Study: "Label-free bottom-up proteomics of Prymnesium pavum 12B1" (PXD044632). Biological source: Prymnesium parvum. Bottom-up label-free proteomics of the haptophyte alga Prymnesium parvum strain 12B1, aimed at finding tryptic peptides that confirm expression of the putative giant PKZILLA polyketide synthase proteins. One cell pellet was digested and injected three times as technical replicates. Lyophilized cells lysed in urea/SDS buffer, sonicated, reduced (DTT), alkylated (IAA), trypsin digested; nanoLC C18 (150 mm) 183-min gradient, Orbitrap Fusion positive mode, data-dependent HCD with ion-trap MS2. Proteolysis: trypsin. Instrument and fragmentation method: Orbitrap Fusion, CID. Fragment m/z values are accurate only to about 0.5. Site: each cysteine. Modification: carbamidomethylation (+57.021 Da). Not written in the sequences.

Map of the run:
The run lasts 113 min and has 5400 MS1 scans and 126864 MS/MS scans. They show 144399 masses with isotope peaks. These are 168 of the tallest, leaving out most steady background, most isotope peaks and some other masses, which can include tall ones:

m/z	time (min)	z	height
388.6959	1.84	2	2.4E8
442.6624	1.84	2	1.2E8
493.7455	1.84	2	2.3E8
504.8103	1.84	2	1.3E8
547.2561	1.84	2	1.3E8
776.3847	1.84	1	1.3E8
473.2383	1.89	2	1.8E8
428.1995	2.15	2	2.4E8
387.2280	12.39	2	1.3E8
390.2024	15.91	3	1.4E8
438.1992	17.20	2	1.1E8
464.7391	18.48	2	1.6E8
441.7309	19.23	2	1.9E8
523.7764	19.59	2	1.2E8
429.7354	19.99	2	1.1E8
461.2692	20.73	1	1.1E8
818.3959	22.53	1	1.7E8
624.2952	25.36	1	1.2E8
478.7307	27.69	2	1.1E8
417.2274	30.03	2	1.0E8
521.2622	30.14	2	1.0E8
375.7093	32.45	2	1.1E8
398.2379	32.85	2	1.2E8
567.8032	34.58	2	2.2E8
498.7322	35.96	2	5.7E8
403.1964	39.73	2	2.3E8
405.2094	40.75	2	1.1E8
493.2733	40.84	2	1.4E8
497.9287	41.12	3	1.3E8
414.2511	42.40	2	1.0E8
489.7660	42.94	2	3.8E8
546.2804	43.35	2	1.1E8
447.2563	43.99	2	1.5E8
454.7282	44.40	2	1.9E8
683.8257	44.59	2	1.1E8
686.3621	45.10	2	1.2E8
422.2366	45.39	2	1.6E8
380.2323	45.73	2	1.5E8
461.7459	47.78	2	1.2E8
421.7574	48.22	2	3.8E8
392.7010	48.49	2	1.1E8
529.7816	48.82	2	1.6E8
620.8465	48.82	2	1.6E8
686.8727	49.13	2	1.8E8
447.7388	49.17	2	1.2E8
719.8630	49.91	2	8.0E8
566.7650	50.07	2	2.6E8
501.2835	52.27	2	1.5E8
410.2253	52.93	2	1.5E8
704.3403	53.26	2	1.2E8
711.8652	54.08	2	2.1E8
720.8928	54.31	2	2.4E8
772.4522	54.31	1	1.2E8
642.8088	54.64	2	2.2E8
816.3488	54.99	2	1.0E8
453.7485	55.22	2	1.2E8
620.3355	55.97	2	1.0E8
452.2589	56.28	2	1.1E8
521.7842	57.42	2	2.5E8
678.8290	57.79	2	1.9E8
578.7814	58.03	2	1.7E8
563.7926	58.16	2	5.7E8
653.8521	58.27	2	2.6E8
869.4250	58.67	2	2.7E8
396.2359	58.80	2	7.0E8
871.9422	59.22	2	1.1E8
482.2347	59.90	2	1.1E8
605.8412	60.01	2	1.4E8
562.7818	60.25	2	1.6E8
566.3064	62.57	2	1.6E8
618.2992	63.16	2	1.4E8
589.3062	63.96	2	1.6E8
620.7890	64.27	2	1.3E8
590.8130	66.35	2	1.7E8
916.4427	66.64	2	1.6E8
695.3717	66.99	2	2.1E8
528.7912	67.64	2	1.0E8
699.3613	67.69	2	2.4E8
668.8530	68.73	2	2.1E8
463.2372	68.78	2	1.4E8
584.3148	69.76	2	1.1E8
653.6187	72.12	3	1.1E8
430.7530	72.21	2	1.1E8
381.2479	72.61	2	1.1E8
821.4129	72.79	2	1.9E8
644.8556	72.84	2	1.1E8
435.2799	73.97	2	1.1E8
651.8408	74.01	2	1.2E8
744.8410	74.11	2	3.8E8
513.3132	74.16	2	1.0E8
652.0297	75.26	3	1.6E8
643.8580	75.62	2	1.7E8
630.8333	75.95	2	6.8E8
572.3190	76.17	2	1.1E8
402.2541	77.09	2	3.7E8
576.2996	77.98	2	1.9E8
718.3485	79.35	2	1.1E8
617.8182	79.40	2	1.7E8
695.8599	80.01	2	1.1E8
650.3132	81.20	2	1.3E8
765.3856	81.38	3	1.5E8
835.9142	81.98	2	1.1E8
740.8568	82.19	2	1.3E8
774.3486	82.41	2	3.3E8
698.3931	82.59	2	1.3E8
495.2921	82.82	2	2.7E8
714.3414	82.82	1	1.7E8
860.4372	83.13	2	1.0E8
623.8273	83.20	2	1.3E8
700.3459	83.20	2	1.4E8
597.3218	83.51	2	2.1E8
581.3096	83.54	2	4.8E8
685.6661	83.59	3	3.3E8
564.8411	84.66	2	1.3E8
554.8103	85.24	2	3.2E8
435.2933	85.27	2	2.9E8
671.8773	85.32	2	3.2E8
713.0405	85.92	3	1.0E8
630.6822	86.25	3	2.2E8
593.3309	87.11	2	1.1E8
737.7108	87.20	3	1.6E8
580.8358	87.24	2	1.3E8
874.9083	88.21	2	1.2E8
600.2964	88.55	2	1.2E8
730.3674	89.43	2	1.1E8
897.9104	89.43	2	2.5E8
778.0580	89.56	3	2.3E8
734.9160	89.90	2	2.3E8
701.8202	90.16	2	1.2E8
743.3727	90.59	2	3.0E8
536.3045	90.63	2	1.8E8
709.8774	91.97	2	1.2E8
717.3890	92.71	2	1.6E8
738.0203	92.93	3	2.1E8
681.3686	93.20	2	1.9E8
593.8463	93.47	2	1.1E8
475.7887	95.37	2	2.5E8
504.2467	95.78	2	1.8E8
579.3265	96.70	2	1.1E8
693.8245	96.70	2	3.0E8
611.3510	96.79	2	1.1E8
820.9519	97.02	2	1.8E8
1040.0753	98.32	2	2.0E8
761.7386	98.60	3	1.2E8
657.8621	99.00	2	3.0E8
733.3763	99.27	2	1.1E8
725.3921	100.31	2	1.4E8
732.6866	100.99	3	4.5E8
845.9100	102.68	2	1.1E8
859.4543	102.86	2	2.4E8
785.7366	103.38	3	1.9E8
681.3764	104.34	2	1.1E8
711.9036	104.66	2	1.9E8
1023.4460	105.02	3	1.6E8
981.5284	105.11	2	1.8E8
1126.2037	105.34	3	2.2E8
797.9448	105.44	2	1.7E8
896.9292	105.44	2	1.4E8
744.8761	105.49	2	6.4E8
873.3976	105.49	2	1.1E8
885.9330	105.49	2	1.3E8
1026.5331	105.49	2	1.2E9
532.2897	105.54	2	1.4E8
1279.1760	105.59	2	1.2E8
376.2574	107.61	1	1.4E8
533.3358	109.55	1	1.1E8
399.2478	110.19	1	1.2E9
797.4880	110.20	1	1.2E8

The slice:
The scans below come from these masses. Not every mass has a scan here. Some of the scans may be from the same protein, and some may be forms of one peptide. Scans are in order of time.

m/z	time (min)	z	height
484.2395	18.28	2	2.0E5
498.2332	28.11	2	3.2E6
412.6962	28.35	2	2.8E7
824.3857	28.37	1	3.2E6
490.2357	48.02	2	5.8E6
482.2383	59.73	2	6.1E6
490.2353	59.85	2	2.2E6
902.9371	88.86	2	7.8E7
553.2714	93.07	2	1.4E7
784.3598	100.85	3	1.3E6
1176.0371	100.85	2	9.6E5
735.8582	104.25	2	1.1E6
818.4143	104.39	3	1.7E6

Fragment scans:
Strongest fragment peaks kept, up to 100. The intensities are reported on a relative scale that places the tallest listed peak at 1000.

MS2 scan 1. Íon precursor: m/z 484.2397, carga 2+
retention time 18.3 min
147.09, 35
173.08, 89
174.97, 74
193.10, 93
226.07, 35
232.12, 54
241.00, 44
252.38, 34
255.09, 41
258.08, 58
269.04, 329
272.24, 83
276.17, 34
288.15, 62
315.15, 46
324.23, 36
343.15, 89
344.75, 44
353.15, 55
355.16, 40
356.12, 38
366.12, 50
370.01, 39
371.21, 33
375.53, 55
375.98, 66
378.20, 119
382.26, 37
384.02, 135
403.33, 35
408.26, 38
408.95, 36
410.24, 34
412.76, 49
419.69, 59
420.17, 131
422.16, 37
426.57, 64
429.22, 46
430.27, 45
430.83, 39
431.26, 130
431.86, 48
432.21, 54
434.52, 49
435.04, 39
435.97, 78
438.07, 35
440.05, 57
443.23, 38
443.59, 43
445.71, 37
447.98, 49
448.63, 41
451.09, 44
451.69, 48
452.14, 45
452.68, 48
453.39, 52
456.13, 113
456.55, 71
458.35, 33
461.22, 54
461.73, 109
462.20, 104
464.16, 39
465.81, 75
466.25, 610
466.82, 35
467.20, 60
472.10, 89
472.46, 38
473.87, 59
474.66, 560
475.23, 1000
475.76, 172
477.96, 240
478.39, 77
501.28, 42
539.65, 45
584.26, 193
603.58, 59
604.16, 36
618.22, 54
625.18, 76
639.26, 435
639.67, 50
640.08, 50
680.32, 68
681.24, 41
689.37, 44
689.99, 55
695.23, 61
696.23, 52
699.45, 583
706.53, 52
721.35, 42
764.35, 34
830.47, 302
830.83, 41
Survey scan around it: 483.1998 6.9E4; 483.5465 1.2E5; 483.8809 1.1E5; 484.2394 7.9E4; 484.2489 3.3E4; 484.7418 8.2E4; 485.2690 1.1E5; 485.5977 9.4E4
Sequence: HMDQIAPR 99%
Explained peaks: 174.97 is y(1); 269.04 is b(2); 272.24 is y(2); 343.15 is y(3); 366.12 is b(3)-H2O; 384.02 is b(3); 456.13 is y(4); 475.23 is precursor-H2O++; 584.26 is y(5); 625.18 is b(5); 699.45 is y(6); 830.47 is y(7)

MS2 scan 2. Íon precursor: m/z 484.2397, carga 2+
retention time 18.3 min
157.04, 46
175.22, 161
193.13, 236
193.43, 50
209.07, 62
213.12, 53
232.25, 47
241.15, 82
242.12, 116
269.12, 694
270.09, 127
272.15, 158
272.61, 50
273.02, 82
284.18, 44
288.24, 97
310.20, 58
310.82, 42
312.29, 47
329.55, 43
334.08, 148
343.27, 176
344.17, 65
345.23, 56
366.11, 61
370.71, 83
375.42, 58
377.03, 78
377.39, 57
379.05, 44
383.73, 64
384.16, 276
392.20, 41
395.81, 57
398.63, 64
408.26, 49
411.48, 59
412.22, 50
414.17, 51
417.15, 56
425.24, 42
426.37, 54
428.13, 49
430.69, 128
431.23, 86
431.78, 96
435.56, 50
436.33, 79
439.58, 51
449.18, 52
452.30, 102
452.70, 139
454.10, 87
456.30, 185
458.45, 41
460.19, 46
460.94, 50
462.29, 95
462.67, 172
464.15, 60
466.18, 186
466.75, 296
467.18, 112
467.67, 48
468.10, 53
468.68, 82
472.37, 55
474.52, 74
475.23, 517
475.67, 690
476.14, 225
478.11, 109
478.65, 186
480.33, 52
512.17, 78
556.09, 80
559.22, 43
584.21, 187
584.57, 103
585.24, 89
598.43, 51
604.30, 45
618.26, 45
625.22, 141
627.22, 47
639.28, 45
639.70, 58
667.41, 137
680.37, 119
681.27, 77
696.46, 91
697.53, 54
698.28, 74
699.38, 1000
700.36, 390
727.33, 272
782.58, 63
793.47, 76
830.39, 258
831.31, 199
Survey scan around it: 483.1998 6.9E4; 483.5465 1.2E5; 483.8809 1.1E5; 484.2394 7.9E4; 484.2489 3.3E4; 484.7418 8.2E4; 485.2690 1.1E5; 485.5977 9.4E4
Same precursor as scan 1 and at about the same time. The peaks in common include scan 1's b(5), y(1), y(2), y(3), y(4), y(5), y(6) and y(7).
Sequence: HMDQIAPR 99%
Explained peaks: 175.22 is y(1); 241.15 is a(2); 269.12 is b(2); 272.15 is y(2); 343.27 is y(3); 366.11 is b(3)-H2O; 384.16 is b(3); 456.30 is y(4); 475.67 is precursor-H2O++; 512.17 is b(4); 584.21 is y(5); 625.22 is b(5); 696.46 is b(6); 697.53 is b(6) M+1; 699.38 is y(6); 700.36 is y(6) M+1; 793.47 is b(7); 830.39 is y(7)

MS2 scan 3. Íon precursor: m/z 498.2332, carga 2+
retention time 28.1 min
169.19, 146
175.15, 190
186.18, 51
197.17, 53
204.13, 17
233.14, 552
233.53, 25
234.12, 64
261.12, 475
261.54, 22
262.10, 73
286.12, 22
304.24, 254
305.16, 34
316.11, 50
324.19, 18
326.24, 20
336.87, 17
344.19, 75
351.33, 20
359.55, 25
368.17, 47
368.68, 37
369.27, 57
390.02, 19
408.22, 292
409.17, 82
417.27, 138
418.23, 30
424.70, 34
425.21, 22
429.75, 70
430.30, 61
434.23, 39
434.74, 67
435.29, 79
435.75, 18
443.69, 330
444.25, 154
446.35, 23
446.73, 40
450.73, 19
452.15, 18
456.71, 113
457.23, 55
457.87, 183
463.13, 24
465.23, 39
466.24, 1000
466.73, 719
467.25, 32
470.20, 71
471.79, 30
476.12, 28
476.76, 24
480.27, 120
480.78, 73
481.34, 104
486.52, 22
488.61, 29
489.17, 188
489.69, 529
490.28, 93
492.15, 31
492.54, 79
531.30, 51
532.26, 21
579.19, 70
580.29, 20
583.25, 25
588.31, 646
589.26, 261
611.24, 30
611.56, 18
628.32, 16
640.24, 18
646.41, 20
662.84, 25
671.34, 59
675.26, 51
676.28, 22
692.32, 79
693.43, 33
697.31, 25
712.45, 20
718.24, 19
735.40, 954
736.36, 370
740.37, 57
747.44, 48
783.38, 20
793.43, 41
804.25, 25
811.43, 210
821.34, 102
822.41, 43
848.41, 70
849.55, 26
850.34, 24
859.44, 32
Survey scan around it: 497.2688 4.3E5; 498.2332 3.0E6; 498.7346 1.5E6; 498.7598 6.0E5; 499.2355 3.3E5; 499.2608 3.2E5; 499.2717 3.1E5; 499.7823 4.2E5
Sequence: M(+15.99)LM(+15.99)GNLER 99%
Explained peaks: 175.15 is y(1); 233.14 is a(2); 261.12 is b(2); 304.24 is y(2); 408.22 is b(3); 409.17 is b(3) M+1; 417.27 is y(3); 418.23 is y(3) M+1; 465.23 is b(4); 489.69 is precursor-H2O++; 531.30 is y(4); 532.26 is y(4) M+1; 579.19 is b(5); 580.29 is b(5) M+1; 588.31 is y(5); 589.26 is y(5) M+1; 692.32 is b(6); 693.43 is b(6) M+1; 735.40 is y(6); 736.36 is y(6) M+1; 821.34 is b(7); 822.41 is b(7) M+1; 848.41 is y(7); 849.55 is y(7) M+1

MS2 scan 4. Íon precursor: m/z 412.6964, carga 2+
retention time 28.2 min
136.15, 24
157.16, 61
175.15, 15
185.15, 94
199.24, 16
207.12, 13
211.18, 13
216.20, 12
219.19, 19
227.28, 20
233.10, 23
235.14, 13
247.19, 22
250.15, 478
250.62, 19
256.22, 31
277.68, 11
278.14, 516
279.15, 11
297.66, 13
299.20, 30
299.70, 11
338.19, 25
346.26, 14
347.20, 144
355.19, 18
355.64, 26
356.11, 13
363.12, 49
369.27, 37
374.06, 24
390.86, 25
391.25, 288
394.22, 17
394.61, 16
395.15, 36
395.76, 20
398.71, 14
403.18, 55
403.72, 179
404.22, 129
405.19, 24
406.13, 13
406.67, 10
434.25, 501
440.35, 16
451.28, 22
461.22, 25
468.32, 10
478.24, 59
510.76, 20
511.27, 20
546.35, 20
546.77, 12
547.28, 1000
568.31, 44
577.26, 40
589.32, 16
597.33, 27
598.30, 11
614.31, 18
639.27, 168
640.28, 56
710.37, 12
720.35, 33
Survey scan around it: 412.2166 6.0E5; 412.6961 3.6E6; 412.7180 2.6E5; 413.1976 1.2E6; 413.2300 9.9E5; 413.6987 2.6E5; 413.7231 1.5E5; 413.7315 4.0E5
Sequence: NYLSGDR 98%
Explained peaks: 136.15 is Y immonium; 157.16 is y(1)-H2O; 250.15 is a(2); 278.14 is b(2); 347.20 is y(3); 391.25 is b(3); 403.72 is precursor-H2O++; 434.25 is y(4); 461.22 is b(4)-NH3; 478.24 is b(4); 547.28 is y(5)

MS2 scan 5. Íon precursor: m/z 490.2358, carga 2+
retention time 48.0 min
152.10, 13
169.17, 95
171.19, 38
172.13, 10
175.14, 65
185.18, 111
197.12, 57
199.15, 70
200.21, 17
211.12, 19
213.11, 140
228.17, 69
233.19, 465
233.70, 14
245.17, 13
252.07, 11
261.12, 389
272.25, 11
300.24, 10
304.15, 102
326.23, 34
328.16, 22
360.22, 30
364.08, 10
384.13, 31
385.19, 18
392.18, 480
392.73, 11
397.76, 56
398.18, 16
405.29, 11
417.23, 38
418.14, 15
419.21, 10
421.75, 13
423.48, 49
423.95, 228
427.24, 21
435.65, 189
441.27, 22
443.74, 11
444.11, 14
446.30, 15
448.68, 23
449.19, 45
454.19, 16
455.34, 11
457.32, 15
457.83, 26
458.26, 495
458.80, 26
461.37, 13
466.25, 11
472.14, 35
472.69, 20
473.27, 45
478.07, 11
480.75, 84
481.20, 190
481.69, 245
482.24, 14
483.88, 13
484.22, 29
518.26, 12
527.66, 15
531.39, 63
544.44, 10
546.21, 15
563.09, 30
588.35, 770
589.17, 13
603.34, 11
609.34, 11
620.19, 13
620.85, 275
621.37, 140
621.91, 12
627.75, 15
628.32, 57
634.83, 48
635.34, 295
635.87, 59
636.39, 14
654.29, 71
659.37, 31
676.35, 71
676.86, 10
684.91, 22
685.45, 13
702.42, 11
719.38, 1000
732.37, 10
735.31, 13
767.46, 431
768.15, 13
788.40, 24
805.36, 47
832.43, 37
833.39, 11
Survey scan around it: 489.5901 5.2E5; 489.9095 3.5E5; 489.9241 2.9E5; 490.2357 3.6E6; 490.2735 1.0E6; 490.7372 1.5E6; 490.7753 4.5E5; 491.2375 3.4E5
Relative to scan 3, this peptide measures about 15.99 Da lighter. Shared peaks include scan 3's b(2), y(1), y(2), y(3), y(4) and y(5). Shifted by that mass: that scan's b(3) to 392.18, b(4) to 449.19, b(6) to 676.35, b(7) to 805.36, y(6) to 719.38.
Sequence: M(+15.99)LMGNLER 99%
Explained peaks: 175.14 is y(1); 233.19 is a(2); 261.12 is b(2); 304.15 is y(2); 360.22 is y(6)++; 392.18 is b(3); 417.23 is y(3); 449.19 is b(4); 481.20 is precursor-H2O++; 531.39 is y(4); 588.35 is y(5); 589.17 is y(5) M+1; 659.37 is b(6)-NH3; 676.35 is b(6); 719.38 is y(6); 788.40 is b(7)-NH3; 805.36 is b(7); 832.43 is y(7); 833.39 is y(7) M+1

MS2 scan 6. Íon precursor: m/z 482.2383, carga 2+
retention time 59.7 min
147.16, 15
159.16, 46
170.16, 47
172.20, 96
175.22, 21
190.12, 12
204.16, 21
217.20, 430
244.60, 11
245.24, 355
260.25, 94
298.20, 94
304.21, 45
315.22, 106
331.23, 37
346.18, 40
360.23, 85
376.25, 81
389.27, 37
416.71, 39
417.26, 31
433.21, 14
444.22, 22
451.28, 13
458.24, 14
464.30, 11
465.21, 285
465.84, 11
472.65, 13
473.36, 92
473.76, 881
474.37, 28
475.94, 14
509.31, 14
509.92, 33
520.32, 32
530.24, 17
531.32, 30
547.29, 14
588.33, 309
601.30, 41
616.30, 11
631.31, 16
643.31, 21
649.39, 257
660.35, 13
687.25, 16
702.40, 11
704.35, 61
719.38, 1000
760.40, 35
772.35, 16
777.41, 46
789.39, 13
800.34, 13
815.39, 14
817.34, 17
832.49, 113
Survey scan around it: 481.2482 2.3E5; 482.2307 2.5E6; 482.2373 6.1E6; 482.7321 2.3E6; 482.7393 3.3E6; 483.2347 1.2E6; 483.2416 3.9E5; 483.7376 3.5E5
Compared with scan 5, this peptide measures about 16.00 Da lighter. Shared peaks include that scan's y(1), y(2), y(3), y(4), y(5), y(6), y(6)++ and y(7). Shifted by that mass: that scan's b(2) to 245.24, b(3) to 376.25.
Sequence: MLMGNLER 99%
Explained peaks: 175.22 is y(1); 217.20 is a(2); 245.24 is b(2); 304.21 is y(2); 360.23 is y(6)++; 376.25 is b(3); 416.71 is y(7)++; 417.26 is y(3); 473.36 is precursor-H2O++; 531.32 is y(4); 588.33 is y(5); 643.31 is b(6)-NH3; 719.38 is y(6); 832.49 is y(7)

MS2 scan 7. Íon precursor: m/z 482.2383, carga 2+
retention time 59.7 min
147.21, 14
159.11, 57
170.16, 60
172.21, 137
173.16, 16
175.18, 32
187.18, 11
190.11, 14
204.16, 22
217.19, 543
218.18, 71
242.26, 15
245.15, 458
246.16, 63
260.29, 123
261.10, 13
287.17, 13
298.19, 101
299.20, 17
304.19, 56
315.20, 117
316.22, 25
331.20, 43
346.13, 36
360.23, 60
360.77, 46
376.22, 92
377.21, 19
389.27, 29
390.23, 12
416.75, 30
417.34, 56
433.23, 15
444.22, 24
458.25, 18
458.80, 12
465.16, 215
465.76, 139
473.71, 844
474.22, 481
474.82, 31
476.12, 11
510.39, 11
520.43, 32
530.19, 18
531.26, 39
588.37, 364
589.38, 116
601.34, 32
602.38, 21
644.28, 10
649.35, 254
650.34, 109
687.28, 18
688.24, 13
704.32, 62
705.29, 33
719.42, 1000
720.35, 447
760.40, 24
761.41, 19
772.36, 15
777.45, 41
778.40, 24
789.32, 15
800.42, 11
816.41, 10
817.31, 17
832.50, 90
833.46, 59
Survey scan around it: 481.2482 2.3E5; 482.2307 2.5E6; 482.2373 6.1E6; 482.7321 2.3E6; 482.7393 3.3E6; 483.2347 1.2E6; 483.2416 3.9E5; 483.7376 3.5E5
The same precursor as scan 6 and at about the same time. The peaks in common include that scan's y(2), y(3), y(4), y(5), y(6), y(6)++, y(7) and y(7)++.
Sequence: MLMGNLER 99%
Explained peaks: 175.18 is y(1); 217.19 is a(2); 245.15 is b(2); 304.19 is y(2); 360.23 is y(6)++; 376.22 is b(3); 377.21 is b(3) M+1; 416.75 is y(7)++; 417.34 is y(3); 473.71 is precursor-H2O++; 474.22 is precursor-NH3++; 531.26 is y(4); 588.37 is y(5); 589.38 is y(5) M+1; 719.42 is y(6); 720.35 is y(6) M+1; 832.50 is y(7); 833.46 is y(7) M+1

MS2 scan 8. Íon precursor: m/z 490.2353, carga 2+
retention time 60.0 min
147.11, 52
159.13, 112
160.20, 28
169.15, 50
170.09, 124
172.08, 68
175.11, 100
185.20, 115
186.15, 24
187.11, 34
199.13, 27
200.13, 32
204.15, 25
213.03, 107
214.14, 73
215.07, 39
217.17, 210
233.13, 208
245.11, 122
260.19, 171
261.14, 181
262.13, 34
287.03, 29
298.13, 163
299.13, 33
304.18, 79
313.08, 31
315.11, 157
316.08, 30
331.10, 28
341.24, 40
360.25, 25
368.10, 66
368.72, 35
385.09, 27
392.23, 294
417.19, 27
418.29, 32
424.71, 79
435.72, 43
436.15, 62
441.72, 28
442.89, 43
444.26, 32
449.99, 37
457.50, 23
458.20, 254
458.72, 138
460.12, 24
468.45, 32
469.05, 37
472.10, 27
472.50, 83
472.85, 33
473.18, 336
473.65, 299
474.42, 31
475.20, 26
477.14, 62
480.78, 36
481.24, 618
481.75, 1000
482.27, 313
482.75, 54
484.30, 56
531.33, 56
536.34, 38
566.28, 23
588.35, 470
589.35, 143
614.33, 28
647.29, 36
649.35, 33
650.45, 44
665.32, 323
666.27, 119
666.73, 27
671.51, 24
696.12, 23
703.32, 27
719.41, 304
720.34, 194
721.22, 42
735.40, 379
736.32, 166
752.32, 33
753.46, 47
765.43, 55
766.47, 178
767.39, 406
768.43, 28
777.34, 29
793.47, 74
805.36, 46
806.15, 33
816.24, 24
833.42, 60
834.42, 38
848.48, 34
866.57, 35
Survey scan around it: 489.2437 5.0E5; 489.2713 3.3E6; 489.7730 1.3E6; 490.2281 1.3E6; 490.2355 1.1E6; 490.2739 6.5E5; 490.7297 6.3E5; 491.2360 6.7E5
The same precursor as scan 5, but 12 min later. A modification may sit on another residue here, which would move the fragments between the two sites. Recurring here: that scan's b(3), b(7), y(1), y(2), y(3), y(4) and y(5).
Sequence: MLM(+15.99)GNLER 98%
Explained peaks: 175.11 is y(1); 217.17 is a(2); 245.11 is b(2); 304.18 is y(2); 392.23 is b(3); 417.19 is y(3); 481.24 is precursor-H2O++; 531.33 is y(4); 588.35 is y(5); 589.35 is y(5) M+1; 735.40 is y(6); 736.32 is y(6) M+1; 805.36 is b(7); 848.48 is y(7)

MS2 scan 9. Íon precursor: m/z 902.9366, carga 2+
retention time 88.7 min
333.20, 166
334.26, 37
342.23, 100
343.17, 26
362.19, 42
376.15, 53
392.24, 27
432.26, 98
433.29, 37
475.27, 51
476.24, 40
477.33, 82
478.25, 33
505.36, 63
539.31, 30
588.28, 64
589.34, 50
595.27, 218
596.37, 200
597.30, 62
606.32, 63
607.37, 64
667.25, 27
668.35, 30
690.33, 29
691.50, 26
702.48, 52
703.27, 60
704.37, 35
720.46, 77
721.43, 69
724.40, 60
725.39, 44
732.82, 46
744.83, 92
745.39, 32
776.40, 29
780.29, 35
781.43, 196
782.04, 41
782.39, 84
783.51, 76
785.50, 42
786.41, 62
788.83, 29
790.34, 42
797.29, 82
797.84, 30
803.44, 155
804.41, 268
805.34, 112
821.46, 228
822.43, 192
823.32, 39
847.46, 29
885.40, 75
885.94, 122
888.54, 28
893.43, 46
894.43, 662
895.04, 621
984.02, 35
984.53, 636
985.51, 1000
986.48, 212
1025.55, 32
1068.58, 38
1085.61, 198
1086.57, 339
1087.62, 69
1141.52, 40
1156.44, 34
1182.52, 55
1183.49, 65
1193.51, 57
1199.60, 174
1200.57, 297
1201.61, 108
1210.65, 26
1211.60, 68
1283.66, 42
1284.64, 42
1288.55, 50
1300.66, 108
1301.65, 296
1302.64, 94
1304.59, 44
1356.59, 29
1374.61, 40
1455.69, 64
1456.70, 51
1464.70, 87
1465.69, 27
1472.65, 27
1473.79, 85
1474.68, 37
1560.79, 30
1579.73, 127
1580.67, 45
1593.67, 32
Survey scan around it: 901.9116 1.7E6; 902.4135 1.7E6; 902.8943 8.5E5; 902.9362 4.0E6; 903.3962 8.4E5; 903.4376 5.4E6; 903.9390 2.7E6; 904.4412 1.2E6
Sequence: ILDYTNTPYEYVSAR 99%
Explained peaks: 333.20 is y(3); 342.23 is b(3); 432.26 is y(4); 433.29 is y(4) M+1; 477.33 is a(4); 505.36 is b(4); 588.28 is b(5)-H2O; 595.27 is y(5); 606.32 is b(5); 702.48 is b(6)-H2O; 703.27 is b(6)-NH3; 704.37 is b(6)-NH3 M+1; 720.46 is b(6); 724.40 is y(6); 803.44 is b(7)-H2O; 804.41 is b(7)-NH3; 805.34 is b(7)-NH3 M+1; 821.46 is b(7); 894.43 is precursor-H2O++; 984.53 is y(8); 1068.58 is y(9)-NH3; 1085.61 is y(9); 1193.51 is b(10)-NH3; 1199.60 is y(10); 1210.65 is b(10); 1283.66 is y(11)-NH3; 1284.64 is y(11)-NH3 M+1; 1300.66 is y(11); 1356.59 is b(11)-NH3; 1455.69 is b(12)-NH3; 1456.70 is b(12)-NH3 M+1; 1472.65 is b(12); 1560.79 is y(13)-H2O

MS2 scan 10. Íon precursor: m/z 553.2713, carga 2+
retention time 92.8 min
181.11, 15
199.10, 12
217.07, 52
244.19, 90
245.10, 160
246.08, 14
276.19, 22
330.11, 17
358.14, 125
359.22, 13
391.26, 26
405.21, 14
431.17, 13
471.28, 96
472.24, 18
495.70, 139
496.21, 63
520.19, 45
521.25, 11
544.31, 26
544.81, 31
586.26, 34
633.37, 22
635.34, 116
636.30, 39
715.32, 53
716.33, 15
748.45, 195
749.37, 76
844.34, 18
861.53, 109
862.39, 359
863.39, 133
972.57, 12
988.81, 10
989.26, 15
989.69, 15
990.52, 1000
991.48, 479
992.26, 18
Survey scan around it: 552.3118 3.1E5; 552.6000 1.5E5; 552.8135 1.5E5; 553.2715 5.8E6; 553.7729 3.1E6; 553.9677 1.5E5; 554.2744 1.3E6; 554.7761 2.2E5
Sequence: DEILDEFKP 99%
Explained peaks: 217.07 is a(2); 244.19 is y(2); 245.10 is b(2); 358.14 is b(3); 359.22 is b(3) M+1; 391.26 is y(3); 471.28 is b(4); 472.24 is b(4) M+1; 495.70 is y(8)++ or b(8)++; 520.19 is y(4); 521.25 is y(4) M+1; 544.31 is precursor-H2O++; 586.26 is b(5); 635.34 is y(5); 636.30 is y(5) M+1; 715.32 is b(6); 716.33 is b(6) M+1; 748.45 is y(6); 749.37 is y(6) M+1; 861.53 is y(7); 862.39 is b(7); 863.39 is b(7) M+1; 990.52 is y(8); 991.48 is y(8) M+1

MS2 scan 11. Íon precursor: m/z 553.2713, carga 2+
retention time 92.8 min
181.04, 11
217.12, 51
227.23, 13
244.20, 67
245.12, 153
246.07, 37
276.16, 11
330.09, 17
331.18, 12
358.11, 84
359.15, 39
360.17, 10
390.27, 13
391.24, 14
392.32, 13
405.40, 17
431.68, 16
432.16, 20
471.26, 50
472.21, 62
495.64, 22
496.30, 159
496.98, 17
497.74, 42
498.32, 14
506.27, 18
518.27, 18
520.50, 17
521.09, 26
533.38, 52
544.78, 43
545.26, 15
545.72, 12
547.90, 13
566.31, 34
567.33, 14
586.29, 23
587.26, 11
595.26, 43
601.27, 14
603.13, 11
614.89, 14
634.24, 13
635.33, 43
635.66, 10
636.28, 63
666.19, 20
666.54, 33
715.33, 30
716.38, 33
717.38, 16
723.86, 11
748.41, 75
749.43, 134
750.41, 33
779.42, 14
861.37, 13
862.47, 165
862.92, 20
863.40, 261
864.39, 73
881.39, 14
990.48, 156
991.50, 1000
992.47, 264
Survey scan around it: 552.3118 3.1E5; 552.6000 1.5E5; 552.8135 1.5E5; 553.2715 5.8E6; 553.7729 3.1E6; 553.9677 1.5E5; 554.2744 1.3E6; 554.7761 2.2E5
Same precursor as scan 10 and at about the same time. Recurring here: that scan's b(3), b(4), b(5), b(6), b(7), y(2), y(5) and y(6).
Sequence: DEILDEFKP 99%
Explained peaks: 217.12 is a(2); 244.20 is y(2); 245.12 is b(2); 358.11 is b(3); 471.26 is b(4); 586.29 is b(5); 587.26 is b(5) M+1; 635.33 is y(5); 715.33 is b(6); 748.41 is y(6); 862.47 is b(7); 990.48 is b(8) or y(8)

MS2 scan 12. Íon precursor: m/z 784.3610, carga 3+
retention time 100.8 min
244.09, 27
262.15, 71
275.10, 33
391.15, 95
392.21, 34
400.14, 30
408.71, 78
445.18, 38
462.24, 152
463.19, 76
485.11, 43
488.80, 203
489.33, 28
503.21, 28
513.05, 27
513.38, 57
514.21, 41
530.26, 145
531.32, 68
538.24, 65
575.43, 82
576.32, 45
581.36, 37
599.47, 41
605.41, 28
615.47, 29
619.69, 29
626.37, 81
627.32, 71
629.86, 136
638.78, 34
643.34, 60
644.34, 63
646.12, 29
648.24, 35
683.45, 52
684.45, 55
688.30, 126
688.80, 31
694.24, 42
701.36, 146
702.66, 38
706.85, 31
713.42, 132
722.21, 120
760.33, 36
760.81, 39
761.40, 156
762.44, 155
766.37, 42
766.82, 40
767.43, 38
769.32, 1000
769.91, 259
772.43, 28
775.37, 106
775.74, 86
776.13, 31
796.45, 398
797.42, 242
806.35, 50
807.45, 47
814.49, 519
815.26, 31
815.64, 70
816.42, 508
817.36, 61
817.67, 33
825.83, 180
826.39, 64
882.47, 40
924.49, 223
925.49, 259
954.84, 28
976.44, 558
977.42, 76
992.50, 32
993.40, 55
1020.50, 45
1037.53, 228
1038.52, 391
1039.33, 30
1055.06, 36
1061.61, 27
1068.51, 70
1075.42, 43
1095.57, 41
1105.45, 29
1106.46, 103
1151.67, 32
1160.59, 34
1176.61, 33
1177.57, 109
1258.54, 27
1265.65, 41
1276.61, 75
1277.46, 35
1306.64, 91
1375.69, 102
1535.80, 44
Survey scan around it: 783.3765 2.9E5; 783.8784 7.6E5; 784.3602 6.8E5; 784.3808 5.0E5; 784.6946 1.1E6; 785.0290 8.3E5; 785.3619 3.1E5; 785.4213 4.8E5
Sequence: NTPFQLLPDSYVCPNCNSPK 99%
Explained peaks: 244.09 is y(2); 445.18 is y(4); 488.80 is y(8)++; 605.41 is y(5); 629.86 is b(11)-H2O++; 683.45 is b(6)-H2O; 688.30 is b(12)++; 701.36 is b(6); 769.32 is y(13)++; 796.45 is b(7)-H2O; 797.42 is b(7)-H2O M+1; 814.49 is b(7); 816.42 is y(7); 817.36 is y(7) M+1; 825.83 is y(14)++; 882.47 is y(15)++; 976.44 is y(8); 977.42 is y(8) M+1; 1068.51 is y(18)++; 1075.42 is y(9); 1276.61 is b(11); 1277.46 is b(11) M+1; 1375.69 is b(12); 1535.80 is b(13)

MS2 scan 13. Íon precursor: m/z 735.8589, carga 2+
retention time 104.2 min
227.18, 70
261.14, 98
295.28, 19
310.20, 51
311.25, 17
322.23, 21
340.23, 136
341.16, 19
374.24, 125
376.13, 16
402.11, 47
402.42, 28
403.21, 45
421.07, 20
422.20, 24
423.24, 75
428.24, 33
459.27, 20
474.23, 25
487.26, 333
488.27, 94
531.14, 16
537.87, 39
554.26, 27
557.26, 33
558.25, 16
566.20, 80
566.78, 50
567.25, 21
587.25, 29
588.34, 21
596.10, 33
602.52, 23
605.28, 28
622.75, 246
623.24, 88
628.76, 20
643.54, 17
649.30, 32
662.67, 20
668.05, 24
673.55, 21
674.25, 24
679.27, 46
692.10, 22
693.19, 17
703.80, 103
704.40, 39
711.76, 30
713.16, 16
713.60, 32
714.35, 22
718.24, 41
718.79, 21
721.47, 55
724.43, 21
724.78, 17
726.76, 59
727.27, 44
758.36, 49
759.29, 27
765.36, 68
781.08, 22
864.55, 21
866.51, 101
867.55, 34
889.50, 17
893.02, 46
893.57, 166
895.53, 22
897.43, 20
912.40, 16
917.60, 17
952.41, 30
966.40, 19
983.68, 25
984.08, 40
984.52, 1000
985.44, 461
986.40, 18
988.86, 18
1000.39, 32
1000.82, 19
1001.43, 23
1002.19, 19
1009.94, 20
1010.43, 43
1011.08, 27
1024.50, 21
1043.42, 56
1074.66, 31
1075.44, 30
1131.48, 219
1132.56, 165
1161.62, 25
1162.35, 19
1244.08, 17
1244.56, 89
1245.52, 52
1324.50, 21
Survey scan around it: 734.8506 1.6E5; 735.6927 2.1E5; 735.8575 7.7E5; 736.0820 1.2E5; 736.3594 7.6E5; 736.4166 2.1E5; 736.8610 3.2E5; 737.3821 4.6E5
Sequence: LLLM(+15.99)PEGFDEYK 99%
Explained peaks: 227.18 is b(2); 310.20 is y(2); 322.23 is b(3)-H2O; 340.23 is b(3); 422.20 is y(3)-NH3; 487.26 is b(4); 488.27 is b(4) M+1; 554.26 is y(4); 622.75 is y(10)++; 758.36 is y(6); 759.29 is y(6) M+1; 984.52 is y(8); 985.44 is y(8) M+1; 1131.48 is y(9); 1132.56 is y(9) M+1; 1161.62 is b(10); 1244.56 is y(10); 1245.52 is y(10) M+1

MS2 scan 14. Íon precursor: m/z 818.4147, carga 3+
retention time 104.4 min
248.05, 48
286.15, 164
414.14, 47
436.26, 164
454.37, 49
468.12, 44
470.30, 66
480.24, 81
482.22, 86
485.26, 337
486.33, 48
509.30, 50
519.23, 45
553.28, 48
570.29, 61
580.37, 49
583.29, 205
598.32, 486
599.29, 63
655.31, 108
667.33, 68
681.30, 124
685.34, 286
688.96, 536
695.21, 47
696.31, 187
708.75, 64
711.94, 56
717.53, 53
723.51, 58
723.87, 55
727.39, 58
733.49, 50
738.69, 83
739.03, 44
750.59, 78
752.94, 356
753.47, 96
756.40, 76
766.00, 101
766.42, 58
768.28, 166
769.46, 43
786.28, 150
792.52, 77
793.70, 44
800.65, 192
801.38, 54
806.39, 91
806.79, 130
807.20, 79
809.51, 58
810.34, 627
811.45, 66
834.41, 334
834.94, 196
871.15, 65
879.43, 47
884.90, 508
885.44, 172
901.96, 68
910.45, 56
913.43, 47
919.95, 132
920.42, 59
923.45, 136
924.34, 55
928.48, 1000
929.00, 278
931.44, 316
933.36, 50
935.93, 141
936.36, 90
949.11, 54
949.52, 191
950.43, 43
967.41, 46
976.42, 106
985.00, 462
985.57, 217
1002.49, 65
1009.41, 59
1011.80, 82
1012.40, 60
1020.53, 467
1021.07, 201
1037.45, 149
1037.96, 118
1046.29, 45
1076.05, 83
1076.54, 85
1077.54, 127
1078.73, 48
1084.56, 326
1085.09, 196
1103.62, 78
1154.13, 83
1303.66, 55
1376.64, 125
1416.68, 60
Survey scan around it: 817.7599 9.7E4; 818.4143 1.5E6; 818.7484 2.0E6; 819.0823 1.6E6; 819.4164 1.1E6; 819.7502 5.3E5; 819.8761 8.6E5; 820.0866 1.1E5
Sequence: DAVQALSTYKPELNLNIM(+15.99)GMTK 98%
Explained peaks: 286.15 is b(3); 414.14 is b(4); 436.26 is y(4); 485.26 is b(5); 486.33 is b(5) M+1; 519.23 is y(9)++; 570.29 is a(6); 580.37 is b(6)-H2O; 583.29 is y(5); 598.32 is b(6); 599.29 is b(6) M+1; 667.33 is b(7)-H2O; 685.34 is b(7); 688.96 is y(12)++; 696.31 is y(6); 752.94 is y(13)++; 766.00 is b(14)++; 786.28 is b(8); 810.34 is y(7); 811.45 is y(7) M+1; 834.41 is y(14)++; 879.43 is b(16)++; 884.90 is y(15)++; 919.95 is y(16)-NH3++ or y(16)-H2O++; 923.45 is y(8); 924.34 is y(8) M+1; 928.48 is y(16)++; 931.44 is b(9)-H2O; 935.93 is b(17)++; 949.52 is b(9); 950.43 is b(9) M+1; 985.00 is y(17)++; 1020.53 is y(18)++; 1037.45 is y(9); 1037.96 is b(19)++; 1076.05 is y(19)-NH3++ or y(19)-H2O++; 1077.54 is b(10); 1078.73 is b(10) M+1; 1084.56 is y(19)++; 1103.62 is b(20)++; 1154.13 is b(21)++; 1303.66 is b(12); 1376.64 is y(12); 1416.68 is b(13)

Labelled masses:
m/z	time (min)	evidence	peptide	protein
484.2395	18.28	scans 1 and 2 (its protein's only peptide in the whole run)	HMDQIAPR	PCIF1 WW domain-containing protein (A0AB34J761) (rests on one peptide)
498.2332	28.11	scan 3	M(+15.99)LM(+15.99)GNLER	GST N-terminal domain-containing protein (A0AB34J7R3)
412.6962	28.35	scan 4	NYLSGDR	GST N-terminal domain-containing protein (A0AB34J7R3)
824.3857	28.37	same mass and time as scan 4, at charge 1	NYLSGDR	GST N-terminal domain-containing protein (A0AB34J7R3)
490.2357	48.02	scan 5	M(+15.99)LMGNLER	GST N-terminal domain-containing protein (A0AB34J7R3)
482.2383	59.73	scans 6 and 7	MLMGNLER	GST N-terminal domain-containing protein (A0AB34J7R3)
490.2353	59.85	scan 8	MLM(+15.99)GNLER	GST N-terminal domain-containing protein (A0AB34J7R3)
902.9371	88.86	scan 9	ILDYTNTPYEYVSAR	GST N-terminal domain-containing protein (A0AB34J7R3)
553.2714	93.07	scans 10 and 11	DEILDEFKP	GST N-terminal domain-containing protein (A0AB34J7R3)
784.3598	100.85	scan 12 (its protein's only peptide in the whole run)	NTPFQLLPDSYVCPNCNSPK	Rubredoxin-like domain-containing protein (A0AB34JA32) (rests on one peptide)
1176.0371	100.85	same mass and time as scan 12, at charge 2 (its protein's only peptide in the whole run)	NTPFQLLPDSYVCPNCNSPK	Rubredoxin-like domain-containing protein (A0AB34JA32) (rests on one peptide)
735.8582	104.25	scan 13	LLLM(+15.99)PEGFDEYK	GST N-terminal domain-containing protein (A0AB34J7R3)
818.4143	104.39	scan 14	DAVQALSTYKPELNLNIM(+15.99)GMTK	GST N-terminal domain-containing protein (A0AB34J7R3)

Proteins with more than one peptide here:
- Scans 3, 4, 5, 6, 7, 8, 9, 10, 11, 13 and 14: 6 peptides of GST N-terminal domain-containing protein (AB1Y20_001968, A0AB34J7R3). These scans cover residues 20-34, 77-88, 116-122, 125-132 and 186-216 of its 216 residues.